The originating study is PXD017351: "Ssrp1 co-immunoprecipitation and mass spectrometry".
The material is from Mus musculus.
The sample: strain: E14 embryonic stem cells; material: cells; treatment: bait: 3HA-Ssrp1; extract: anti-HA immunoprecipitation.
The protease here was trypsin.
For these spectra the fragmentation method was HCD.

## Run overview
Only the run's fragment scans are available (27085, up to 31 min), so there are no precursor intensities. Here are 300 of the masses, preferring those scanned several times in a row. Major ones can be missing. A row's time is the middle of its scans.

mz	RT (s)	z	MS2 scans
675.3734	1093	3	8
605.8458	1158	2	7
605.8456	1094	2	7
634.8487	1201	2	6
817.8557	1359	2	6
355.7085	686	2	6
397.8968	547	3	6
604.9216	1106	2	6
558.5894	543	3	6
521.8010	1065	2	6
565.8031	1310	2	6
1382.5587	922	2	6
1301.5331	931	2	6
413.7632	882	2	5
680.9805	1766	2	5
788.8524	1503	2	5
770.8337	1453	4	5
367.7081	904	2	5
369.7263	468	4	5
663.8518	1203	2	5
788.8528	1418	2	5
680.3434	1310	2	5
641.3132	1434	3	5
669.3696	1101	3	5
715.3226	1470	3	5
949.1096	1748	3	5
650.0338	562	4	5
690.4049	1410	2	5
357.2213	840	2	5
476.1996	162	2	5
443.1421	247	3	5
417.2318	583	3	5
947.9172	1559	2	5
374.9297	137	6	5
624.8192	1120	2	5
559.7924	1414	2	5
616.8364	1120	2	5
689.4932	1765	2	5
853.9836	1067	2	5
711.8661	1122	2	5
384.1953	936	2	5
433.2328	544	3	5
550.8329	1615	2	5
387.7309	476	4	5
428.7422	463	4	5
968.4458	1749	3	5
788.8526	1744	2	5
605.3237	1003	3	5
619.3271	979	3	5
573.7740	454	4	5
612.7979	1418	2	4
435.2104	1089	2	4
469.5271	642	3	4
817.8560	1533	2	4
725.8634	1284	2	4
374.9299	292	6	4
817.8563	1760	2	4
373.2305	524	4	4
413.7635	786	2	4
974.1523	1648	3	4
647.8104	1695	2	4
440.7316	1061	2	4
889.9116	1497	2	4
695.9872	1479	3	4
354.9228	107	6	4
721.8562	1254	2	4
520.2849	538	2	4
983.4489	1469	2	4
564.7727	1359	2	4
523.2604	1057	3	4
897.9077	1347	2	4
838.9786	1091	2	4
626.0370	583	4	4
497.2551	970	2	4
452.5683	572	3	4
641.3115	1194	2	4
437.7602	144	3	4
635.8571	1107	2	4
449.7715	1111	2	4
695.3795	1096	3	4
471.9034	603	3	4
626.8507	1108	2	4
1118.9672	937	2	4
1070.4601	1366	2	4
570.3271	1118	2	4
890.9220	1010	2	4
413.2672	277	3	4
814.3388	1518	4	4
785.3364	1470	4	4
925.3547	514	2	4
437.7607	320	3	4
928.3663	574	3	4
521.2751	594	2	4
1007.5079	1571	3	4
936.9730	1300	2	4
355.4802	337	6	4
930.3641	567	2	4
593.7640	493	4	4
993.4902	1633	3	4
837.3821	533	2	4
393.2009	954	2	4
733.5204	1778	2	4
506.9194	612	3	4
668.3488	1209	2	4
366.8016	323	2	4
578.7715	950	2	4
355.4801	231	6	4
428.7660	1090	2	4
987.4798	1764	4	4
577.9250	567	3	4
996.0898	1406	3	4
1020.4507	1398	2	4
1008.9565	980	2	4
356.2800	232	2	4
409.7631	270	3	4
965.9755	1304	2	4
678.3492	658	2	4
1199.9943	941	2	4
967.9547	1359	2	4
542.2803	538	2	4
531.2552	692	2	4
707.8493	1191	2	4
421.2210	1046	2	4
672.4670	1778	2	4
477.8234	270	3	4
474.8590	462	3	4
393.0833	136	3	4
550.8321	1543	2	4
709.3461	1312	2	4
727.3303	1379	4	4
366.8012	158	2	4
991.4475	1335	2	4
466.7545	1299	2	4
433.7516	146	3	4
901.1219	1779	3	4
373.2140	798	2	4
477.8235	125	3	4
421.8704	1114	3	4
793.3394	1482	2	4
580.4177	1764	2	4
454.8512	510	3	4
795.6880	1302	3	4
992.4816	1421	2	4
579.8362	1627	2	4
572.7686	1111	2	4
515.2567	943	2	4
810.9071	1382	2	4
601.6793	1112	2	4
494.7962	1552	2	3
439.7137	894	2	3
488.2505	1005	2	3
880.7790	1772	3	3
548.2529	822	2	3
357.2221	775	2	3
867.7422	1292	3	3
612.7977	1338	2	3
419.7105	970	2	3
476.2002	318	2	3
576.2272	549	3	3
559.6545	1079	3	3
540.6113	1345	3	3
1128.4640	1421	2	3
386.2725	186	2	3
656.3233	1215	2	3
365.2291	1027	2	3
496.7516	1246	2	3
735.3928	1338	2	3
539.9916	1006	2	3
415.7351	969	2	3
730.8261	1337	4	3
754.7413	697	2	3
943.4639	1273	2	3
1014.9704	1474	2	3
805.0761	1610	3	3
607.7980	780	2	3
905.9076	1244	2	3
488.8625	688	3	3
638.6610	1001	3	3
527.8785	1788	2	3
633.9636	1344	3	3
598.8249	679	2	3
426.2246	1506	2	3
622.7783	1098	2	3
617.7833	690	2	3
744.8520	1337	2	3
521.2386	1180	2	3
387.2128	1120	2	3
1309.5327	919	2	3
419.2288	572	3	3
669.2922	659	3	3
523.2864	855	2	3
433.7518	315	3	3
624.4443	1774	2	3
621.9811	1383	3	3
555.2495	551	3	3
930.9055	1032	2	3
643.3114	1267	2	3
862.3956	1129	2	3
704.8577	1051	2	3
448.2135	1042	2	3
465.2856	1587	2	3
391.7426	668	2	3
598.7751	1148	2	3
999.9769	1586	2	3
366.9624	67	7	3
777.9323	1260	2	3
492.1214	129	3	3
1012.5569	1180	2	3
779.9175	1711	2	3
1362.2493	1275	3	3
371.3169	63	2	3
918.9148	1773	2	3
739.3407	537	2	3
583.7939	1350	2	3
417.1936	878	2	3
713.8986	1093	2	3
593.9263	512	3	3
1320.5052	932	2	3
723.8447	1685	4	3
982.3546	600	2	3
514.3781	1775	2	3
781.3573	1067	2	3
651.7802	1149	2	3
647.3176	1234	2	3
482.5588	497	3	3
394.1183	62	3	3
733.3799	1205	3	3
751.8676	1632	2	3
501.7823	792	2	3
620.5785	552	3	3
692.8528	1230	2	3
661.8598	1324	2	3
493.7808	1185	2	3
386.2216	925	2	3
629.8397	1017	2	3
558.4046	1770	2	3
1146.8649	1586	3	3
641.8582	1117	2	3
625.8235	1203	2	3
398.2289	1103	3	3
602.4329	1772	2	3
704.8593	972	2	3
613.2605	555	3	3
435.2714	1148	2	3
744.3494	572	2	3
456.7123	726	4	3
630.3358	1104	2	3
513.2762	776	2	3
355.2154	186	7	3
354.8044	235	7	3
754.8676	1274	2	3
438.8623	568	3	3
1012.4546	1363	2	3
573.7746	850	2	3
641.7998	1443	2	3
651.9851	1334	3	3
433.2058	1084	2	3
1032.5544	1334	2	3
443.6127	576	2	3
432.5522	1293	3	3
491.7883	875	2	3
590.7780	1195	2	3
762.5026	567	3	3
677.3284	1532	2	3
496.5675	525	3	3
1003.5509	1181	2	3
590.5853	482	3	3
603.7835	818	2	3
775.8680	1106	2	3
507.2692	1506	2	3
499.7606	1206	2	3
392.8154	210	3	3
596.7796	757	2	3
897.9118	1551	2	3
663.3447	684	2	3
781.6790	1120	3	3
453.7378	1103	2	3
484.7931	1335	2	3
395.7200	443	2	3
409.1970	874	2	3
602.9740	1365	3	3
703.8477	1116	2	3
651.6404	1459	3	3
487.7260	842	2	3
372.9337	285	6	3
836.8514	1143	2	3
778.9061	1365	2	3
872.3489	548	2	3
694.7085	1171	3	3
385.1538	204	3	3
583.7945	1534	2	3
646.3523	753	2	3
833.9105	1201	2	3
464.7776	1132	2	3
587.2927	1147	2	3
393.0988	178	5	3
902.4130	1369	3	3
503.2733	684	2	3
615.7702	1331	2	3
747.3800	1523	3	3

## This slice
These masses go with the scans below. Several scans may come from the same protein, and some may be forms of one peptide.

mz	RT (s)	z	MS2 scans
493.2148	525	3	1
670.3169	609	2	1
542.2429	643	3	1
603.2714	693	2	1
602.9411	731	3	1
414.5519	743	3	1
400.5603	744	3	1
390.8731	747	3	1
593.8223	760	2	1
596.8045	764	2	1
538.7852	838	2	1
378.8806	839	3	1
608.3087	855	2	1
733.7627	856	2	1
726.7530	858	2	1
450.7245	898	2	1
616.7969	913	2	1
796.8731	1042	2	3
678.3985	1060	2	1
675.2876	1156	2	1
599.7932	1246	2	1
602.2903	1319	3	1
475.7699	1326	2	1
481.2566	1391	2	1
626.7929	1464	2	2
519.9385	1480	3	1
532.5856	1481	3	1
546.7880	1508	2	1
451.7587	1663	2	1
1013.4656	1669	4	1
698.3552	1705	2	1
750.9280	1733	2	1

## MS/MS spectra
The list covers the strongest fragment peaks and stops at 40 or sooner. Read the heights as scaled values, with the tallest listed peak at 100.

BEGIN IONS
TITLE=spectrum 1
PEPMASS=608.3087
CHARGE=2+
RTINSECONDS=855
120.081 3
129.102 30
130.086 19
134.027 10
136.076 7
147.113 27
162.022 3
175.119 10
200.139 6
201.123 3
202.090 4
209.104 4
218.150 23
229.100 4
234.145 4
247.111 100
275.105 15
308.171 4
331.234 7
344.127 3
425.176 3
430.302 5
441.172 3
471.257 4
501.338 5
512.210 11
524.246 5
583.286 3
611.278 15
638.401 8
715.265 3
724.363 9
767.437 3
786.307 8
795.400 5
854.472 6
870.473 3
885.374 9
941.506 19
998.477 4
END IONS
ID: C[+58.0055]LSSEHAVIAK - 90%
Protein: Ubiquitin carboxyl-terminal hydrolase 28 (Usp28, Q5I043)
Marked peaks: {"y1-H2O": 129.102, "y1-NH3": 130.086, "a1": 134.027, "y1": 147.113, "y2-H2O": 200.139, "y2-NH3": 201.123, "int. HA": 209.104, "y2": 218.150, "a2": 247.111, "b2": 275.105, "int. HAV": 308.171, "y3": 331.234, "b3-H2O": 344.127, "int. SEHA": 425.176, "y4": 430.302, "int. SSEH": 441.172, "y9++": 471.257, "y5": 501.338, "y6": 638.401, "b6": 715.265, "y7": 767.437, "b7": 786.307, "y8": 854.472, "b8": 885.374, "y9": 941.506}

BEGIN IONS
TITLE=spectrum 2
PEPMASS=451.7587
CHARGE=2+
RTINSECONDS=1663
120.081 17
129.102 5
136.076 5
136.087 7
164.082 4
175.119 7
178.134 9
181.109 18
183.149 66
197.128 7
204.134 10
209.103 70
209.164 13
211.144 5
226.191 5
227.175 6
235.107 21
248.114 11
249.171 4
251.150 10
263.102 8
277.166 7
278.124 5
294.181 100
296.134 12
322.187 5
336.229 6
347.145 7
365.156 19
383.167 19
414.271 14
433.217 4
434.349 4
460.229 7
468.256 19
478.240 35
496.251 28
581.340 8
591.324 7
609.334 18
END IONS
ID: no confident match

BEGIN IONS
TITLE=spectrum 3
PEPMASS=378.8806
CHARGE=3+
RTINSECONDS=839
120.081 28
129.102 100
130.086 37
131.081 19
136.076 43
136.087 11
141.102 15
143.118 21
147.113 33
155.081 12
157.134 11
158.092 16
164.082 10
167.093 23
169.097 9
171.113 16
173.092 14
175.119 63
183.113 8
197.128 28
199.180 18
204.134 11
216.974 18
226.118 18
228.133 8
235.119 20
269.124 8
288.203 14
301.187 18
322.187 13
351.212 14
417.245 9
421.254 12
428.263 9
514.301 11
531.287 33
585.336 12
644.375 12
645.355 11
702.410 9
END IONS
ID: SAKPQTTVFR - 50%
Protein: Kelch-like protein 15 (Klhl15, A2AAX3), if the peptide is right
Marked peaks: {"immonium F": 120.081, "a2": 131.081, "y1-NH3": 158.092, "y1": 175.119, "y2": 322.187, "y3": 421.254}

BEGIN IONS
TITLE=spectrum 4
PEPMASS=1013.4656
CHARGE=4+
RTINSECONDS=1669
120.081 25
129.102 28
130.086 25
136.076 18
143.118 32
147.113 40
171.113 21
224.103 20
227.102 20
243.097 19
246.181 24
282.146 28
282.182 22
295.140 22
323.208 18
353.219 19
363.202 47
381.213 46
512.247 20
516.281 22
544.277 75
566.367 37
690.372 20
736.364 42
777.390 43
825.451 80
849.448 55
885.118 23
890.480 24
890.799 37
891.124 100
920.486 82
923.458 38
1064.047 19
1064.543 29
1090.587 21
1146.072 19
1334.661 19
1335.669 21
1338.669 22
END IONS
ID: GILGYTEDQVVSC[+58.0055]DFNSNSHSSTFDAGAGIALNDNFVK - 60%
Protein: Glyceraldehyde-3-phosphate dehydrogenase (Gapdh, P16858), if the peptide is right
Marked peaks: {"immonium F": 120.081, "y1-H2O": 129.102, "y1-NH3": 130.086, "immonium Y": 136.076, "a2": 143.118, "y1": 147.113, "b2": 171.113, "y2": 246.181, "b4-H2O": 323.208, "y6": 736.364, "y7": 849.448, "y8": 920.486, "y10": 1090.587}

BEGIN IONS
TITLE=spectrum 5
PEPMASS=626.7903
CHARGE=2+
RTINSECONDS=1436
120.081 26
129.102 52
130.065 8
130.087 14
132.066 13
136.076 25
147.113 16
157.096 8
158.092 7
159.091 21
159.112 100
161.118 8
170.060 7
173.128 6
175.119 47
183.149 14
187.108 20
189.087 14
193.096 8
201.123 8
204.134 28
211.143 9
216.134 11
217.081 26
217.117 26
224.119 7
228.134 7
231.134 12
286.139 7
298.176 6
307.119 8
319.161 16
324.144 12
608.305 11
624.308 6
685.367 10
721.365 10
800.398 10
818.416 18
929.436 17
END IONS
ID: WHEDYSLFR - 99%
Protein: Ubiquitin carboxyl-terminal hydrolase 28 (Usp28, Q5I043)
Marked peaks: {"immonium F": 120.081, "immonium Y": 136.076, "y1-NH3": 158.092, "immonium W": 159.091, "y1": 175.119, "b2": 324.144, "y5": 685.367, "y6": 800.398, "y7": 929.436}

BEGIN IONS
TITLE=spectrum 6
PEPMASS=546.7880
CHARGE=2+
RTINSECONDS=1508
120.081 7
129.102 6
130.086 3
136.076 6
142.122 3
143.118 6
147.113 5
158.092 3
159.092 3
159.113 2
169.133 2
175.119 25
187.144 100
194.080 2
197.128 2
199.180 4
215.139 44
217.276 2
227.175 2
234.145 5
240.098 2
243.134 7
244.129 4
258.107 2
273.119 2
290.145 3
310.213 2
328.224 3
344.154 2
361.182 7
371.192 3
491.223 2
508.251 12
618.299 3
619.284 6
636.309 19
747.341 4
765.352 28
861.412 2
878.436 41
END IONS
ID: TLLEQFADR - 99%
Protein: Ubiquitin carboxyl-terminal hydrolase 28 (Usp28, Q5I043)
Marked peaks: {"immonium F": 120.081, "y1-NH3": 158.092, "y1": 175.119, "a2": 187.144, "b2-H2O": 197.128, "int. LL-CO": 199.180, "b2": 215.139, "int. LL": 227.175, "int. EQ-H2O": 240.098, "int. LE": 243.134, "int. EQ": 258.107, "y2-NH3": 273.119, "y2": 290.145, "b3-H2O": 310.213, "b3": 328.224, "y3-NH3": 344.154, "y3": 361.182, "int. LEQ": 371.192, "y4-NH3": 491.223, "y4": 508.251, "y5-H2O": 618.299, "y5-NH3": 619.284, "y5": 636.309, "y6-H2O": 747.341, "y6": 765.352, "y7-NH3": 861.412, "y7": 878.436}

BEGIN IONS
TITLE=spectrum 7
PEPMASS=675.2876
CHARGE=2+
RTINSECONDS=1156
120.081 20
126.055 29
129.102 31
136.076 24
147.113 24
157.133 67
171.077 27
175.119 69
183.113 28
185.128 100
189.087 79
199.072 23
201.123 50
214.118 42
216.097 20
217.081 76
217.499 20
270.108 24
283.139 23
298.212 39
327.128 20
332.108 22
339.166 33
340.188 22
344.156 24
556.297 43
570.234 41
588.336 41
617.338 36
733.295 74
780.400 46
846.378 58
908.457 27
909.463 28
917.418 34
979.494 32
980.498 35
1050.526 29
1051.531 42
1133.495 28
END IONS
ID: SEDTALYYC[+58.0055]AR - 45%; or SEDTAIYYC[+58.0055]AR - 45%
The I/L forms fit the peaks equally well.
Protein: Igh protein (Igh, Q505N9)
Marked peaks, taking the likeliest candidate: {"immonium Y": 136.076, "y1": 175.119, "a2": 189.087, "b2-H2O": 199.072, "b2": 217.081, "b3": 332.108, "y4": 570.234, "y5": 733.295, "y6": 846.378, "y7": 917.418, "y9": 1133.495}
Probably co-isolated: ALIAAQYSGAQVR (2+), giving b2 185.128, b3 298.212, y6 617.338, y7 780.400, y8 908.457, y9 979.494, y10 1050.526

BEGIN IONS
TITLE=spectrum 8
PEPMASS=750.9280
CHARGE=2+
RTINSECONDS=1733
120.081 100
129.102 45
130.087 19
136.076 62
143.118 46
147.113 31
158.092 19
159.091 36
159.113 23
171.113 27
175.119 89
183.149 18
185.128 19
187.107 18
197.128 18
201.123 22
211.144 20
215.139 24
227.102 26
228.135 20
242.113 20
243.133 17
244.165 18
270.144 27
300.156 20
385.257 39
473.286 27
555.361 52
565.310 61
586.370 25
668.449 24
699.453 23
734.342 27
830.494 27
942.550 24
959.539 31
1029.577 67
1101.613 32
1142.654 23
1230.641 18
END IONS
ID: VSTALSC[+58.0055]LLGLPLR - 90%
Protein: RNA 3'-terminal phosphate cyclase (RtcA, Q9D7H3)
Marked peaks: {"y1-NH3": 158.092, "a2": 159.113, "y1": 175.119, "b2": 187.107, "b3-H2O": 270.144, "y3": 385.257, "y5": 555.361, "y6": 668.449, "y8": 942.550, "y9": 1029.577, "y10": 1142.654}

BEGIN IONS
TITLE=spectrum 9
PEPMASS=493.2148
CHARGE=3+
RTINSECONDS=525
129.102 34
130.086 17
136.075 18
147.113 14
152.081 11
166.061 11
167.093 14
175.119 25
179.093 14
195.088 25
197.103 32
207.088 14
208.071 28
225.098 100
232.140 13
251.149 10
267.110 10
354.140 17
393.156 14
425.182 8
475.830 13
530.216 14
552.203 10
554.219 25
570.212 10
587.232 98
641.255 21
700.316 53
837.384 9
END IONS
ID: SHESEAHLGHC[+58.0055]GR - 90%
Protein: SUN domain-containing protein 1 (Sun1, Q9D666)
Marked peaks: {"int. GH-CO": 167.093, "y1": 175.119, "int. GH": 195.088, "a2": 197.103, "b2-H2O": 207.088, "b2": 225.098, "y2": 232.140, "int. HL": 251.149, "int. HE": 267.110, "b3": 354.140, "y3": 393.156, "y4": 530.216, "b5-H2O": 552.203, "b5": 570.212, "y5": 587.232, "b6": 641.255, "y6": 700.316, "y7": 837.384}

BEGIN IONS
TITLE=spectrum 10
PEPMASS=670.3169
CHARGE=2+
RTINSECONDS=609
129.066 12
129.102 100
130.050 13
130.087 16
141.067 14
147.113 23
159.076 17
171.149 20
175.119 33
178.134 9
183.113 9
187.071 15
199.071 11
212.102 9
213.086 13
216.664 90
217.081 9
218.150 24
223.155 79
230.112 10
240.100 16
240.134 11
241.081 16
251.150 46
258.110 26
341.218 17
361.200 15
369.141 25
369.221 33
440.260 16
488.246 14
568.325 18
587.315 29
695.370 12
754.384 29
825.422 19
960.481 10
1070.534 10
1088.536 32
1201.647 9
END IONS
ID: QEQEAGEGAAPPR - 99%
Protein: F-box only protein 31 (Fbxo31, Q3TQF0)
Marked peaks: {"y1": 175.119, "a2": 230.112, "b2-H2O": 240.100, "int. AAP": 240.134, "b2-NH3": 241.081, "b2": 258.110, "b3-NH3": 369.141, "y3": 369.221, "y4": 440.260, "y6": 568.325, "y8": 754.384, "y9": 825.422}

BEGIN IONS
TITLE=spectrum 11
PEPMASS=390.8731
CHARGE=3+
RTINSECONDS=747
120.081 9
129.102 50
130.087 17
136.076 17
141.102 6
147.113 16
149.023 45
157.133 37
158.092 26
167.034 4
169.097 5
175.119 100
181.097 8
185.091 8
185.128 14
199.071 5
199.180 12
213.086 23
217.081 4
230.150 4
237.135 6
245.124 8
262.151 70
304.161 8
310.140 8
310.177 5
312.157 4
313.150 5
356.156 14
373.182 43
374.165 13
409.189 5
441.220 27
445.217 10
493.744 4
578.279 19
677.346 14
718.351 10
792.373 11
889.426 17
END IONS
ID: LAPPDVHHER - 99%
Protein: Zinc transporter 7 (Slc30a7, Q9JKN1)
Marked peaks: {"int. AP-CO": 141.102, "a2": 157.133, "y1-NH3": 158.092, "int. AP": 169.097, "y1": 175.119, "int. PD-CO": 185.091, "b2": 185.128, "int. PD": 213.086, "int. VH": 237.135, "y2": 304.161, "int. PPD": 310.140, "int. PDV": 312.157, "y3": 441.220, "y7++": 445.217, "y8++": 493.744, "y4": 578.279, "y5": 677.346, "y6": 792.373, "y7": 889.426}

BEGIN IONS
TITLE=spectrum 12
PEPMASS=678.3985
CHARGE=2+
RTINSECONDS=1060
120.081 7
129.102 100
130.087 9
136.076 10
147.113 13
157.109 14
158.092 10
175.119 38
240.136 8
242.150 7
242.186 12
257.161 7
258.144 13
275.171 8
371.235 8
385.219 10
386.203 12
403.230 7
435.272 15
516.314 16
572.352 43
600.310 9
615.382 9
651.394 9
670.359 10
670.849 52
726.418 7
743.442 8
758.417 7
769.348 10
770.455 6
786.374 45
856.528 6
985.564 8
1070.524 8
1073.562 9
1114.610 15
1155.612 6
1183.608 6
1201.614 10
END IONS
ID: LKEEIQVLQQK - 99%
Protein: Ubiquitin carboxyl-terminal hydrolase 28 (Usp28, Q5I043)
Marked peaks: {"y1-H2O": 129.102, "y1-NH3": 130.087, "y1": 147.113, "b2": 242.186, "y2-H2O": 257.161, "y2-NH3": 258.144, "y2": 275.171, "y3-H2O": 385.219, "y3-NH3": 386.203, "y3": 403.230, "y4": 516.314, "y5": 615.382, "y6-NH3": 726.418, "y6": 743.442, "y7": 856.528, "y8": 985.564, "y9": 1114.610}

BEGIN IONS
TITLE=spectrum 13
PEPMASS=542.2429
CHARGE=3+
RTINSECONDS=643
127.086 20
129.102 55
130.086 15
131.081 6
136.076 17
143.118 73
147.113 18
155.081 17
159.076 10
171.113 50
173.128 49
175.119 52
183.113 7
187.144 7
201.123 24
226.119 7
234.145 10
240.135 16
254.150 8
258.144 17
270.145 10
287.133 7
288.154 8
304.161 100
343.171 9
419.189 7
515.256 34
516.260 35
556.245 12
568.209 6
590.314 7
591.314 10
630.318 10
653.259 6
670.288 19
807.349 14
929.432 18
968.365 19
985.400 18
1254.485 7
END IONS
ID: VASLSAQC[+58.0055]HNHDER - 90%
Protein: SUN domain-containing protein 1 (Sun1, Q9D666)
Marked peaks: {"int. AS-CO": 131.081, "a2": 143.118, "int. AS": 159.076, "b2": 171.113, "int. SL-CO": 173.128, "y1": 175.119, "int. SL-H2O": 183.113, "int. SL": 201.123, "b3-H2O": 240.135, "b3": 258.144, "int. SLS-H2O": 270.145, "y2-NH3": 287.133, "int. SLS": 288.154, "y2": 304.161, "y3": 419.189, "y4": 556.245, "y5-NH3": 653.259, "y5": 670.288, "y6": 807.349, "y7": 968.365, "y10": 1254.485}

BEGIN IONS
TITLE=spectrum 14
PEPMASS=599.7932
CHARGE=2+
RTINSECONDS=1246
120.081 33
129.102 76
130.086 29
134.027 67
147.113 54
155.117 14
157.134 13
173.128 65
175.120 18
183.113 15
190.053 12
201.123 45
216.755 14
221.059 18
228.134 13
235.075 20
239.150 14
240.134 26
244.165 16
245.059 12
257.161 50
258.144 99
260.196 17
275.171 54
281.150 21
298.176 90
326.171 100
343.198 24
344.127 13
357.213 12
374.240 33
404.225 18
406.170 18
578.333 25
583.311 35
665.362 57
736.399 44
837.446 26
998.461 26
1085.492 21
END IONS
ID: LSC[+58.0055]TASGFNIK - 90%
Protein: Igh protein (Igh, Q505N9)
Marked peaks: {"immonium F": 120.081, "y1-H2O": 129.102, "y1-NH3": 130.086, "y1": 147.113, "a2": 173.128, "b2-H2O": 183.113, "b2": 201.123, "y2": 260.196, "b3-H2O": 344.127, "y3-NH3": 357.213, "y3": 374.240, "int. SGFN": 406.170, "y5": 578.333, "y6": 665.362, "y7": 736.399, "y8": 837.446, "y9": 998.461, "y10": 1085.492}

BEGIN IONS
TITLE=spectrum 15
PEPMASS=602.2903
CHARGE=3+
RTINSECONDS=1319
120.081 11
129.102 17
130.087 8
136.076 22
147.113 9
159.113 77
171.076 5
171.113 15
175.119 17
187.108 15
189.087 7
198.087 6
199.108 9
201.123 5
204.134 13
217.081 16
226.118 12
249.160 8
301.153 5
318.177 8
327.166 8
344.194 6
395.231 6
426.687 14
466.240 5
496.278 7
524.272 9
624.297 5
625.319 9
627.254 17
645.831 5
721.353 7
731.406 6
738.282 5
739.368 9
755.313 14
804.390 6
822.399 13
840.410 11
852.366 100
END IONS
ID: TPPSLENTLPQC[+58.0055]YQR - 90%
Protein: Zinc transporter 7 (Slc30a7, Q9JKN1)
Marked peaks: {"immonium Y": 136.076, "a2": 171.113, "y1": 175.119, "b2": 199.108, "int. SL": 201.123, "int. PQ": 226.118, "int. PPSL": 395.231, "y6++": 426.687, "y3": 466.240, "b5": 496.278, "int. PPSLE": 524.272, "b6": 625.319, "y4": 627.254, "b7-H2O": 721.353, "y5-NH3": 738.282, "b7": 739.368, "y5": 755.313, "b8-H2O": 822.399, "b8": 840.410, "y6": 852.366}

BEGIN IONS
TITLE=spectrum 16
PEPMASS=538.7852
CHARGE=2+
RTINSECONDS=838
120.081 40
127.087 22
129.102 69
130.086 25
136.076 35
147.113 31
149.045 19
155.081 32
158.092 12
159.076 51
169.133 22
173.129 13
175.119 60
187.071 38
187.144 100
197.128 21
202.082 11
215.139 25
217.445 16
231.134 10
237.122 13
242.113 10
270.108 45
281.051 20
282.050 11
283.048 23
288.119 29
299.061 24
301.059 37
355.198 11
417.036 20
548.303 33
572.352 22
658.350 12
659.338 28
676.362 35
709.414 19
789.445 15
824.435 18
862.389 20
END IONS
ID: DATLQSSNLK - 99%
Protein: Reduced expression 2 (Rex2, A2AWF2)
Marked peaks: {"y1-H2O": 129.102, "y1-NH3": 130.086, "y1": 147.113, "a2": 159.076, "b2": 187.071, "b3-H2O": 270.108, "b3": 288.119, "y5": 548.303, "y6-H2O": 658.350, "y6-NH3": 659.338, "y6": 676.362, "y7": 789.445}

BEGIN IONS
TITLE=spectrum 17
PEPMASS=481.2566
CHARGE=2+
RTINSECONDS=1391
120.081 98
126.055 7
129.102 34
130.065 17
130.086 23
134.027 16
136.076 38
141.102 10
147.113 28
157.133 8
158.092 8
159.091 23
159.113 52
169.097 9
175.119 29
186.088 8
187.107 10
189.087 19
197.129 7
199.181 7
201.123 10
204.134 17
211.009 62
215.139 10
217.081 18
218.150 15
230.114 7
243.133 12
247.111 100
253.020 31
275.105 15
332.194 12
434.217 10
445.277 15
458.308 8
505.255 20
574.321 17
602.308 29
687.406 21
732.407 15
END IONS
ID: C[+58.0055]LLELNAK - 90%
Protein: Ubiquitin carboxyl-terminal hydrolase 28 (Usp28, Q5I043)
Marked peaks: {"y1-H2O": 129.102, "y1-NH3": 130.086, "a1": 134.027, "y1": 147.113, "y2-NH3": 201.123, "y2": 218.150, "a2": 247.111, "b2": 275.105, "y3": 332.194, "y4": 445.277, "y5": 574.321, "y6": 687.406}

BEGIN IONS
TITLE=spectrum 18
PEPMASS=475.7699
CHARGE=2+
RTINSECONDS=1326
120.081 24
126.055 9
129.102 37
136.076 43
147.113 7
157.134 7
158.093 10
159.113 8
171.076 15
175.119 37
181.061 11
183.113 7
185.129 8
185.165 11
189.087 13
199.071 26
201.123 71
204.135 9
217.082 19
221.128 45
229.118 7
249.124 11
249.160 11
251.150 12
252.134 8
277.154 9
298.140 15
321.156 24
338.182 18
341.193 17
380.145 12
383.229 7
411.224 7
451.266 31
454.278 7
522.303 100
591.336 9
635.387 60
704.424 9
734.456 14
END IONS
ID: ESVIALYR - 99%
Protein: Ubiquitin carboxyl-terminal hydrolase 28 (Usp28, Q5I043)
Marked peaks: {"immonium Y": 136.076, "int. IA-CO": 157.134, "y1-NH3": 158.093, "y1": 175.119, "int. IA": 185.129, "a2": 189.087, "b2-H2O": 199.071, "b2": 217.082, "int. LY-CO": 249.160, "int. LY": 277.154, "b3-H2O": 298.140, "y2-NH3": 321.156, "y2": 338.182, "b4-H2O": 411.224, "y3": 451.266, "y4": 522.303, "y5": 635.387, "y6": 734.456}

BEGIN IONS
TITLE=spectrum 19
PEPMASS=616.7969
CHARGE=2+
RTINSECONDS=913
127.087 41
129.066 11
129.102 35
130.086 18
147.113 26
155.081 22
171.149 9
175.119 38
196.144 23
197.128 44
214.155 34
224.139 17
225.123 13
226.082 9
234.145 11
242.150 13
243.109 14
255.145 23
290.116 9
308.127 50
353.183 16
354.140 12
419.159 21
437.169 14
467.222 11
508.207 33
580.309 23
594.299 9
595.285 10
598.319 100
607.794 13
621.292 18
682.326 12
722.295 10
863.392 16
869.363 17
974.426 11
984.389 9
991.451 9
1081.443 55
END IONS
ID: QLQNQLAEC[+58.0055]K - 90%
Protein: Ankycorbin (Rai14, Q9EP71)
Marked peaks: {"y1-H2O": 129.102, "y1-NH3": 130.086, "y1": 147.113, "a2": 214.155, "b2-H2O": 224.139, "b2-NH3": 225.123, "b2": 242.150, "int. QN": 243.109, "y2-H2O": 290.116, "y2": 308.127, "b3-NH3": 353.183, "y3-H2O": 419.159, "y3": 437.169, "b4-NH3": 467.222, "y4": 508.207, "b5-H2O": 594.299, "b5-NH3": 595.285, "parent-H2O++": 607.794, "y5": 621.292, "y7": 863.392, "y8-NH3": 974.426, "y8": 991.451}

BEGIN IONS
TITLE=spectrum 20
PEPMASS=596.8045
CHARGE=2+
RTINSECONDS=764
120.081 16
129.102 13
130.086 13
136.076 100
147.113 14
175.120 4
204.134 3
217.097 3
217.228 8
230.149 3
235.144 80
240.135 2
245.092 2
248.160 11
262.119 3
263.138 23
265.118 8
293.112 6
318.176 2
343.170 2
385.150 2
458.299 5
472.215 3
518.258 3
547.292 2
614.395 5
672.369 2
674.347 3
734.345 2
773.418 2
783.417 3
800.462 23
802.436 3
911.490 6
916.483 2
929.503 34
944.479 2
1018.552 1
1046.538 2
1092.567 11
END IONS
ID: FNGTVK(fo)AENGK - 40%
Protein: Glyceraldehyde-3-phosphate dehydrogenase (Gapdh, P16858), if the peptide is right
Marked peaks: {"immonium F": 120.081, "y1-H2O": 129.102, "y1-NH3": 130.086, "y1": 147.113, "y2": 204.134, "b2-NH3": 245.092, "b2": 262.119, "y3": 318.176, "y5": 518.258, "y6": 674.347, "y7": 773.418}

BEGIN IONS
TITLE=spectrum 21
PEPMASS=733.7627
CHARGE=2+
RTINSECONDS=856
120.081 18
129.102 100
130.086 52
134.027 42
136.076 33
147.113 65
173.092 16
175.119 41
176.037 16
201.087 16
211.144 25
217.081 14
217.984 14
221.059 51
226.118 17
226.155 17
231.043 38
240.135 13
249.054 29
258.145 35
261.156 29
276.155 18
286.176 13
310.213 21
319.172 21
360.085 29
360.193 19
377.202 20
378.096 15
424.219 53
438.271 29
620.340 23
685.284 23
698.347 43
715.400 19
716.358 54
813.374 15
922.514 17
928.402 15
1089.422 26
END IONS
ID: C[+58.0055]SEC[+58.0055]DKC[+58.0055]FTEK - 90%
Protein: Reduced expression 2 (Rex2, A2AWF2)
Marked peaks: {"immonium F": 120.081, "y1-H2O": 129.102, "y1-NH3": 130.086, "a1": 134.027, "y1": 147.113, "int. SE": 217.081, "a2": 221.059, "b2-H2O": 231.043, "b2": 249.054, "y2-H2O": 258.145, "y2": 276.155, "b3-H2O": 360.085, "y3": 377.202, "b3": 378.096, "y5": 685.284, "y6": 813.374, "y7": 928.402, "y8": 1089.422}

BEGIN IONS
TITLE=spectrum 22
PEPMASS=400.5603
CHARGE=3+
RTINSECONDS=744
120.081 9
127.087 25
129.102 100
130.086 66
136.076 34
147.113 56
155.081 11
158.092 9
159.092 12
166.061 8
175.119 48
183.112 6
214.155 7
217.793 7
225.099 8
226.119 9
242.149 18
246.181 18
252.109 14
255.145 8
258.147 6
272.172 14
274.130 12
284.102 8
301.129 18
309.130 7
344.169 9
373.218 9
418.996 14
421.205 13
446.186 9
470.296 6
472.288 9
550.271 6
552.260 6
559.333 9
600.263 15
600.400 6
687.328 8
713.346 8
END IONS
ID: GPHNGHIQIVK - 99%
Protein: F-box only protein 31 (Fbxo31, Q3TQF0)
Marked peaks: {"a2": 127.087, "y1-H2O": 129.102, "y1-NH3": 130.086, "y1": 147.113, "b2": 155.081, "y2": 246.181, "b3-H2O": 274.130, "int. HNG": 309.130, "b8++": 421.205, "int. HNGH": 446.186, "y4-NH3": 470.296, "b6": 600.263, "b7": 713.346}

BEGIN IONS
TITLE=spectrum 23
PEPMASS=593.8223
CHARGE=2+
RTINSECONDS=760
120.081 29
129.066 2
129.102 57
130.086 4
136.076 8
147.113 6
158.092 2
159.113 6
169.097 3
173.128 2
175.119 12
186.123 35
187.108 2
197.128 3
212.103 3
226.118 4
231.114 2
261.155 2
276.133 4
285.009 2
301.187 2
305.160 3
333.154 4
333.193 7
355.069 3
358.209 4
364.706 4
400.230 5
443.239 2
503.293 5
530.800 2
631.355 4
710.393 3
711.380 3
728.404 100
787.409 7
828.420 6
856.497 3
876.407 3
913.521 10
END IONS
ID: SVGRPPGPYTR - 90%
Protein: Metal-response element-binding transcription factor 2 (Mtf2, Q02395)
Marked peaks: {"immonium Y": 136.076, "y1-NH3": 158.092, "a2": 159.113, "b2-H2O": 169.097, "y1": 175.119, "b2": 187.108, "b3-H2O": 226.118, "b4": 400.230, "y7": 787.409}

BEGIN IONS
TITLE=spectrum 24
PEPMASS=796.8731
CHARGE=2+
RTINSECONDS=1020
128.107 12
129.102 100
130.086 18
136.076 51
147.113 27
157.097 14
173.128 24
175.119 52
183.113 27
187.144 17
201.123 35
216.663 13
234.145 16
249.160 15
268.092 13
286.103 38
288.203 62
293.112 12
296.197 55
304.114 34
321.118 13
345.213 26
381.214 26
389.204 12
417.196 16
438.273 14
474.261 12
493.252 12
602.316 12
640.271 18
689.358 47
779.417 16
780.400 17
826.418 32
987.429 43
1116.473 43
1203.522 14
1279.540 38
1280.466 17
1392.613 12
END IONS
ID: VTLYEC[+58.0055]HSQGEIR - 90%
Protein: Polycomb protein EED (Eed, Q921E6)
Marked peaks: {"immonium Y": 136.076, "a2": 173.128, "y1": 175.119, "b2-H2O": 183.113, "b2": 201.123, "y2": 288.203, "int. YE": 293.112, "b3-H2O": 296.197, "y4": 474.261, "y10++": 640.271, "y6": 689.358, "y7": 826.418, "y8": 987.429, "y9": 1116.473, "y10": 1279.540, "y11": 1392.613}

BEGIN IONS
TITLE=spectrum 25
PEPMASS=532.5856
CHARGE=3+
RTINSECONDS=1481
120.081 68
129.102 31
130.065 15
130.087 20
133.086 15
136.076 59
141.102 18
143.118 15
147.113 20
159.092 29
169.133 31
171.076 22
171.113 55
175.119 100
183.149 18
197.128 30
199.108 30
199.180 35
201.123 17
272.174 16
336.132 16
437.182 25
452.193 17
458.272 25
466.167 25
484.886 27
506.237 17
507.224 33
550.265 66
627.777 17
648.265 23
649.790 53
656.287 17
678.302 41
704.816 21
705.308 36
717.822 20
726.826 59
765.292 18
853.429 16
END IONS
ID: VPTPNVSVVDLTC(cm)R with a calcium ion in place of two protons (+37.947 Da) (unlocalised) - 40%
Protein: Glyceraldehyde-3-phosphate dehydrogenase (Gapdh, P16858) (or a close relative), if the peptide is right
Marked peaks: {"a2": 169.133, "y1": 175.119, "b2": 197.128, "y2": 336.132, "y3": 437.182, "y4": 550.265, "y11++": 649.790}

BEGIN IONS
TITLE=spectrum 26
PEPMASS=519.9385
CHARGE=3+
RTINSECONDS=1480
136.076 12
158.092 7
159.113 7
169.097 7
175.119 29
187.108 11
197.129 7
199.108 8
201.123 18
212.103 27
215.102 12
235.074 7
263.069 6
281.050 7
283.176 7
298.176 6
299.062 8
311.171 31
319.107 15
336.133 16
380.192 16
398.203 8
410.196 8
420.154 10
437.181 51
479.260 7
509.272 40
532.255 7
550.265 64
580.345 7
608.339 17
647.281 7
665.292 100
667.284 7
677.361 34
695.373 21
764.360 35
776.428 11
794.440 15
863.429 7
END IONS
ID: VPTPNVSVVDLTC[+58.0055]R - 90%
Protein: Glyceraldehyde-3-phosphate dehydrogenase (Gapdh, P16858) (or a close relative)
Marked peaks: {"y1-NH3": 158.092, "int. VS-CO": 159.113, "int. VS-H2O": 169.097, "y1": 175.119, "int. VS": 187.108, "b2": 197.129, "int. PT": 199.108, "int. PN": 212.103, "int. VD": 215.102, "int. TC[+58.0055]-CO": 235.074, "int. TC[+58.0055]": 263.069, "b3": 298.176, "int. PNV": 311.171, "y2-NH3": 319.107, "y2": 336.133, "int. PNVS": 398.203, "y3-NH3": 420.154, "y3": 437.181, "b5": 509.272, "y4-H2O": 532.255, "y4": 550.265, "a6": 580.345, "b6": 608.339, "y5-H2O": 647.281, "y5": 665.292, "b7-H2O": 677.361, "b7": 695.373, "y6": 764.360, "b8-H2O": 776.428, "b8": 794.440, "y7": 863.429}

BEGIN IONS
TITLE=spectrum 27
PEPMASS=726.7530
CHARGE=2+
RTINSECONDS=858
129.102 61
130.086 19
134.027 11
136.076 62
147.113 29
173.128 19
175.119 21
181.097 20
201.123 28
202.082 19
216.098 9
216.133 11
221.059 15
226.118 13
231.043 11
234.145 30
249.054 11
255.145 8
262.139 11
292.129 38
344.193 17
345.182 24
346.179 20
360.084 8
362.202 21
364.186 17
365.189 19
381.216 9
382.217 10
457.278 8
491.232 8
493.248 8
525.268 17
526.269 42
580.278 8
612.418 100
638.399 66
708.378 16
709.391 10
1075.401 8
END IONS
ID: C[+58.0055]SEC[+58.0055]DKC[+58.0055]FTDK - 90%
Protein: Reduced expression 2 (Rex2, A2AWF2)
Marked peaks: {"y1-H2O": 129.102, "y1-NH3": 130.086, "a1": 134.027, "y1": 147.113, "a2": 221.059, "b2-H2O": 231.043, "b2": 249.054, "y2": 262.139, "y3-H2O": 345.182, "b3-H2O": 360.084, "y8": 1075.401}

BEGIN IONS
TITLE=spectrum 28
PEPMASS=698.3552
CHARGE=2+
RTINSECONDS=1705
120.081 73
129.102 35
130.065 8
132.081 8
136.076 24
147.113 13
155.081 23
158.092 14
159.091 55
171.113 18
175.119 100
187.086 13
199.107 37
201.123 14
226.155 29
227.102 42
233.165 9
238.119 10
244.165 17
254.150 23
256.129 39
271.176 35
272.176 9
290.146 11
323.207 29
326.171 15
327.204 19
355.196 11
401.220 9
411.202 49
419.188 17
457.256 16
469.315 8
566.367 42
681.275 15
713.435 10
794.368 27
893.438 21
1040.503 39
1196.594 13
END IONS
ID: TPGVFVLFDEDR via the M+1 peak - 99%
Protein: F-box only protein 31 (Fbxo31, Q3TQF0)
Marked peaks: {"immonium F": 120.081, "int. PG": 155.081, "y1-NH3": 158.092, "a2": 171.113, "y1": 175.119, "b2": 199.107, "b3-H2O": 238.119, "int. PGV": 254.150, "b3": 256.129, "y2": 290.146, "a4": 327.204, "b4": 355.196, "int. PGVF": 401.220, "y3": 419.188, "y6": 794.368, "y7": 893.438, "y8": 1040.503, "y10": 1196.594}

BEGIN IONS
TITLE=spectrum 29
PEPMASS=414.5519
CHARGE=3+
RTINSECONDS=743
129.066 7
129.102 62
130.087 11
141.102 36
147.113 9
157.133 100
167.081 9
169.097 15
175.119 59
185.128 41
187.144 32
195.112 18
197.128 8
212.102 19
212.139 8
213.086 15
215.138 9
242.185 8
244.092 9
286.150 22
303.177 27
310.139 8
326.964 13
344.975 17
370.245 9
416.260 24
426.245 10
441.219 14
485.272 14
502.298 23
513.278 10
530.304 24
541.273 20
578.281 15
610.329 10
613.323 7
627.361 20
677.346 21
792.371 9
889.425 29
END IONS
Against scan 11, the neutral mass is about 71.04 Da heavier. The peaks in common include that scan's y1, y3, y4, y5, y6 and y7.
ID: ALAPPDVHHER - 99%
Protein: Zinc transporter 7 (Slc30a7, Q9JKN1)
Marked peaks: {"a2": 157.133, "y1": 175.119, "b2": 185.128, "y2-H2O": 286.150, "int. PPD": 310.139, "y3": 441.219, "y4": 578.281, "y5": 677.346, "y6": 792.371, "y7": 889.425}

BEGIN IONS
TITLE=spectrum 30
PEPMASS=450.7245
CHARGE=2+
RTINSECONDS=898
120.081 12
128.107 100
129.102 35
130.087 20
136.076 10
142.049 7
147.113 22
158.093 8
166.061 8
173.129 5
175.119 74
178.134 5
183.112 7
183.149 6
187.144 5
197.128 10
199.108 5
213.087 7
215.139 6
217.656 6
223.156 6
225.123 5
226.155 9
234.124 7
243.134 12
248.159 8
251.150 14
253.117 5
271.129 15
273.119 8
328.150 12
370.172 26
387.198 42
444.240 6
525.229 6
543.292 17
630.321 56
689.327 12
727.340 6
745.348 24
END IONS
ID: (ac)-LDSGVPDR - 85%
Protein: Ig-like domain-containing protein (I6L998)
Marked peaks: {"a1": 128.107, "y1-NH3": 158.093, "y1": 175.119, "int. VP": 197.128, "int. PD": 213.087, "a2": 243.134, "b2-H2O": 253.117, "b2": 271.129, "y2-NH3": 273.119, "y3-NH3": 370.172, "y3": 387.198, "y5": 543.292, "y6": 630.321, "y7-H2O": 727.340, "y7": 745.348}

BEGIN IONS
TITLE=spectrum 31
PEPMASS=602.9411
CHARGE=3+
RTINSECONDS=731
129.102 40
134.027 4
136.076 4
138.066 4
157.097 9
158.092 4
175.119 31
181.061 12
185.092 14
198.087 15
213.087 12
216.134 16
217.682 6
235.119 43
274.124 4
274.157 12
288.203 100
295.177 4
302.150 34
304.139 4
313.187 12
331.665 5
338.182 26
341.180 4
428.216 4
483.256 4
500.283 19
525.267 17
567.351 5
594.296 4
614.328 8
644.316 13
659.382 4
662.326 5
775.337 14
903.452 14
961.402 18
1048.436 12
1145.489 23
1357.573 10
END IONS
ID: HPSKPDPSGEC[+58.0055]NPDLR - 90%
Protein: Histone-binding protein RBBP4 (Rbbp4, Q60972)
Marked peaks: {"int. PS-CO": 157.097, "y1-NH3": 158.092, "y1": 175.119, "int. PS": 185.092, "int. PD": 213.087, "int. SK": 216.134, "b2": 235.119, "y2": 288.203, "int. PSK-H2O": 295.177, "b3-H2O": 304.139, "int. PSK": 313.187, "b6++": 331.665, "int. KPD": 341.180, "int. SKPD": 428.216, "y4-NH3": 483.256, "y4": 500.283, "int. PSKPD": 525.267, "y5": 614.328, "b6-H2O": 644.316, "b6": 662.326, "y6": 775.337, "y8": 961.402, "y9": 1048.436, "y10": 1145.489, "y12": 1357.573}

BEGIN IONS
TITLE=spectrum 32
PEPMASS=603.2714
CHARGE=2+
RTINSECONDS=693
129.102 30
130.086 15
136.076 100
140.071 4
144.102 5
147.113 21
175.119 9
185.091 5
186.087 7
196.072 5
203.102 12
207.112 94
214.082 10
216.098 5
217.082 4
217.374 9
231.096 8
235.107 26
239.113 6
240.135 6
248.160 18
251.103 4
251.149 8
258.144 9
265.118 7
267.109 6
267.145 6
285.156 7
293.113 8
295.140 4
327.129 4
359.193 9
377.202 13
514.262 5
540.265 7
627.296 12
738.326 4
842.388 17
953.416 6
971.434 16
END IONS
ID: AYESQSYETK - 99%
Protein: SUN domain-containing protein 1 (Sun1, Q9D666)
Marked peaks: {"y1-H2O": 129.102, "y1-NH3": 130.086, "immonium Y": 136.076, "y1": 147.113, "int. ET-CO": 203.102, "a2": 207.112, "int. SQ": 216.098, "int. ES": 217.082, "int. ET": 231.096, "b2": 235.107, "y2": 248.160, "int. SY": 251.103, "int. YE-CO": 265.118, "int. YE": 293.113, "y3-H2O": 359.193, "y3": 377.202, "y4": 540.265, "y5": 627.296, "y6-NH3": 738.326, "y7": 842.388, "y8-H2O": 953.416, "y8": 971.434}

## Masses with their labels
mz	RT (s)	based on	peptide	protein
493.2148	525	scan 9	SHESEAHLGHC[+58.0055]GR	Sun1
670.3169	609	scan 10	QEQEAGEGAAPPR	Fbxo31
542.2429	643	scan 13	VASLSAQC[+58.0055]HNHDER	Sun1
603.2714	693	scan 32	AYESQSYETK	Sun1
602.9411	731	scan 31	HPSKPDPSGEC[+58.0055]NPDLR	Rbbp4
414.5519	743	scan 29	ALAPPDVHHER	Slc30a7
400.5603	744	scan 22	GPHNGHIQIVK	Fbxo31
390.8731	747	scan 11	LAPPDVHHER	Slc30a7
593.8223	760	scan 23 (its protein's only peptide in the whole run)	SVGRPPGPYTR	Mtf2 (rests on one peptide)
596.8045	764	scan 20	FNGTVK(fo)AENGK (only a guess)	Gapdh, if the peptide is right
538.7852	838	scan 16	DATLQSSNLK	Rex2
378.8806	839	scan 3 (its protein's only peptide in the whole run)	SAKPQTTVFR (only a guess)	Klhl15, if the peptide is right (rests on one peptide)
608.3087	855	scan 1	C[+58.0055]LSSEHAVIAK	Usp28
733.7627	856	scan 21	C[+58.0055]SEC[+58.0055]DKC[+58.0055]FTEK	Rex2
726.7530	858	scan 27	C[+58.0055]SEC[+58.0055]DKC[+58.0055]FTDK	Rex2
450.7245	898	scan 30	(ac)-LDSGVPDR	Ig-like domain-containing protein (I6L998)
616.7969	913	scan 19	QLQNQLAEC[+58.0055]K	Rai14
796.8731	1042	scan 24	VTLYEC[+58.0055]HSQGEIR	Eed
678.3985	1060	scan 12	LKEEIQVLQQK	Usp28
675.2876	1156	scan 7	SEDTALYYC[+58.0055]AR (I or L uncertain)	Igh
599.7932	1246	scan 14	LSC[+58.0055]TASGFNIK	Igh
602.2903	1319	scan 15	TPPSLENTLPQC[+58.0055]YQR	Slc30a7
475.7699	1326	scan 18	ESVIALYR	Usp28
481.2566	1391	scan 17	C[+58.0055]LLELNAK	Usp28
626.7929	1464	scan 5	WHEDYSLFR	Usp28
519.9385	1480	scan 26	VPTPNVSVVDLTC[+58.0055]R	Gapdh (or a close relative)
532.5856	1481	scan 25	VPTPNVSVVDLTC(cm)R + a calcium ion in place of two protons (+37.947 Da) (site open) (only a guess)	Gapdh (or a close relative), if the peptide is right
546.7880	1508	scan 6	TLLEQFADR	Usp28
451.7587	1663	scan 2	unknown	-
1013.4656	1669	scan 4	GILGYTEDQVVSC[+58.0055]DFNSNSHSSTFDAGAGIALNDNFVK (uncertain)	Gapdh, if the peptide is right
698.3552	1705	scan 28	TPGVFVLFDEDR via the M+1 peak	Fbxo31
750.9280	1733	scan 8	VSTALSC[+58.0055]LLGLPLR	RtcA

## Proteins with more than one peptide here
- Scans 1, 5, 6, 12, 17 and 18: 6 peptides of Ubiquitin carboxyl-terminal hydrolase 28 (Usp28, Q5I043). These scans cover residues 416-426, 739-749, 819-827, 862-870, 916-923 and 926-933 of its 1051 residues.
- Scans 7 and 14: 2 peptides of Igh protein (Igh, Q505N9). These scans cover residues 39-49 and 107-117 of its 468 residues.
- Scans 9, 13 and 32: 3 peptides of SUN domain-containing protein 1 (Sun1, Q9D666). These scans cover residues 270-292 and 494-507 of its 913 residues.
- Scans 10, 22 and 28: 3 peptides of F-box only protein 31 (Fbxo31, Q3TQF0). These scans cover residues 198-208, 365-377 and 452-463 of its 507 residues.
- Scans 11, 15 and 29: 3 peptides of Zinc transporter 7 (Slc30a7, Q9JKN1). These scans cover residues 130-140 and 299-313 of its 378 residues.
- Scans 16, 21 and 27: 3 peptides of Reduced expression 2 (Rex2, A2AWF2). These scans cover residues 125-134, 253-263 and 393-403 of its 685 residues.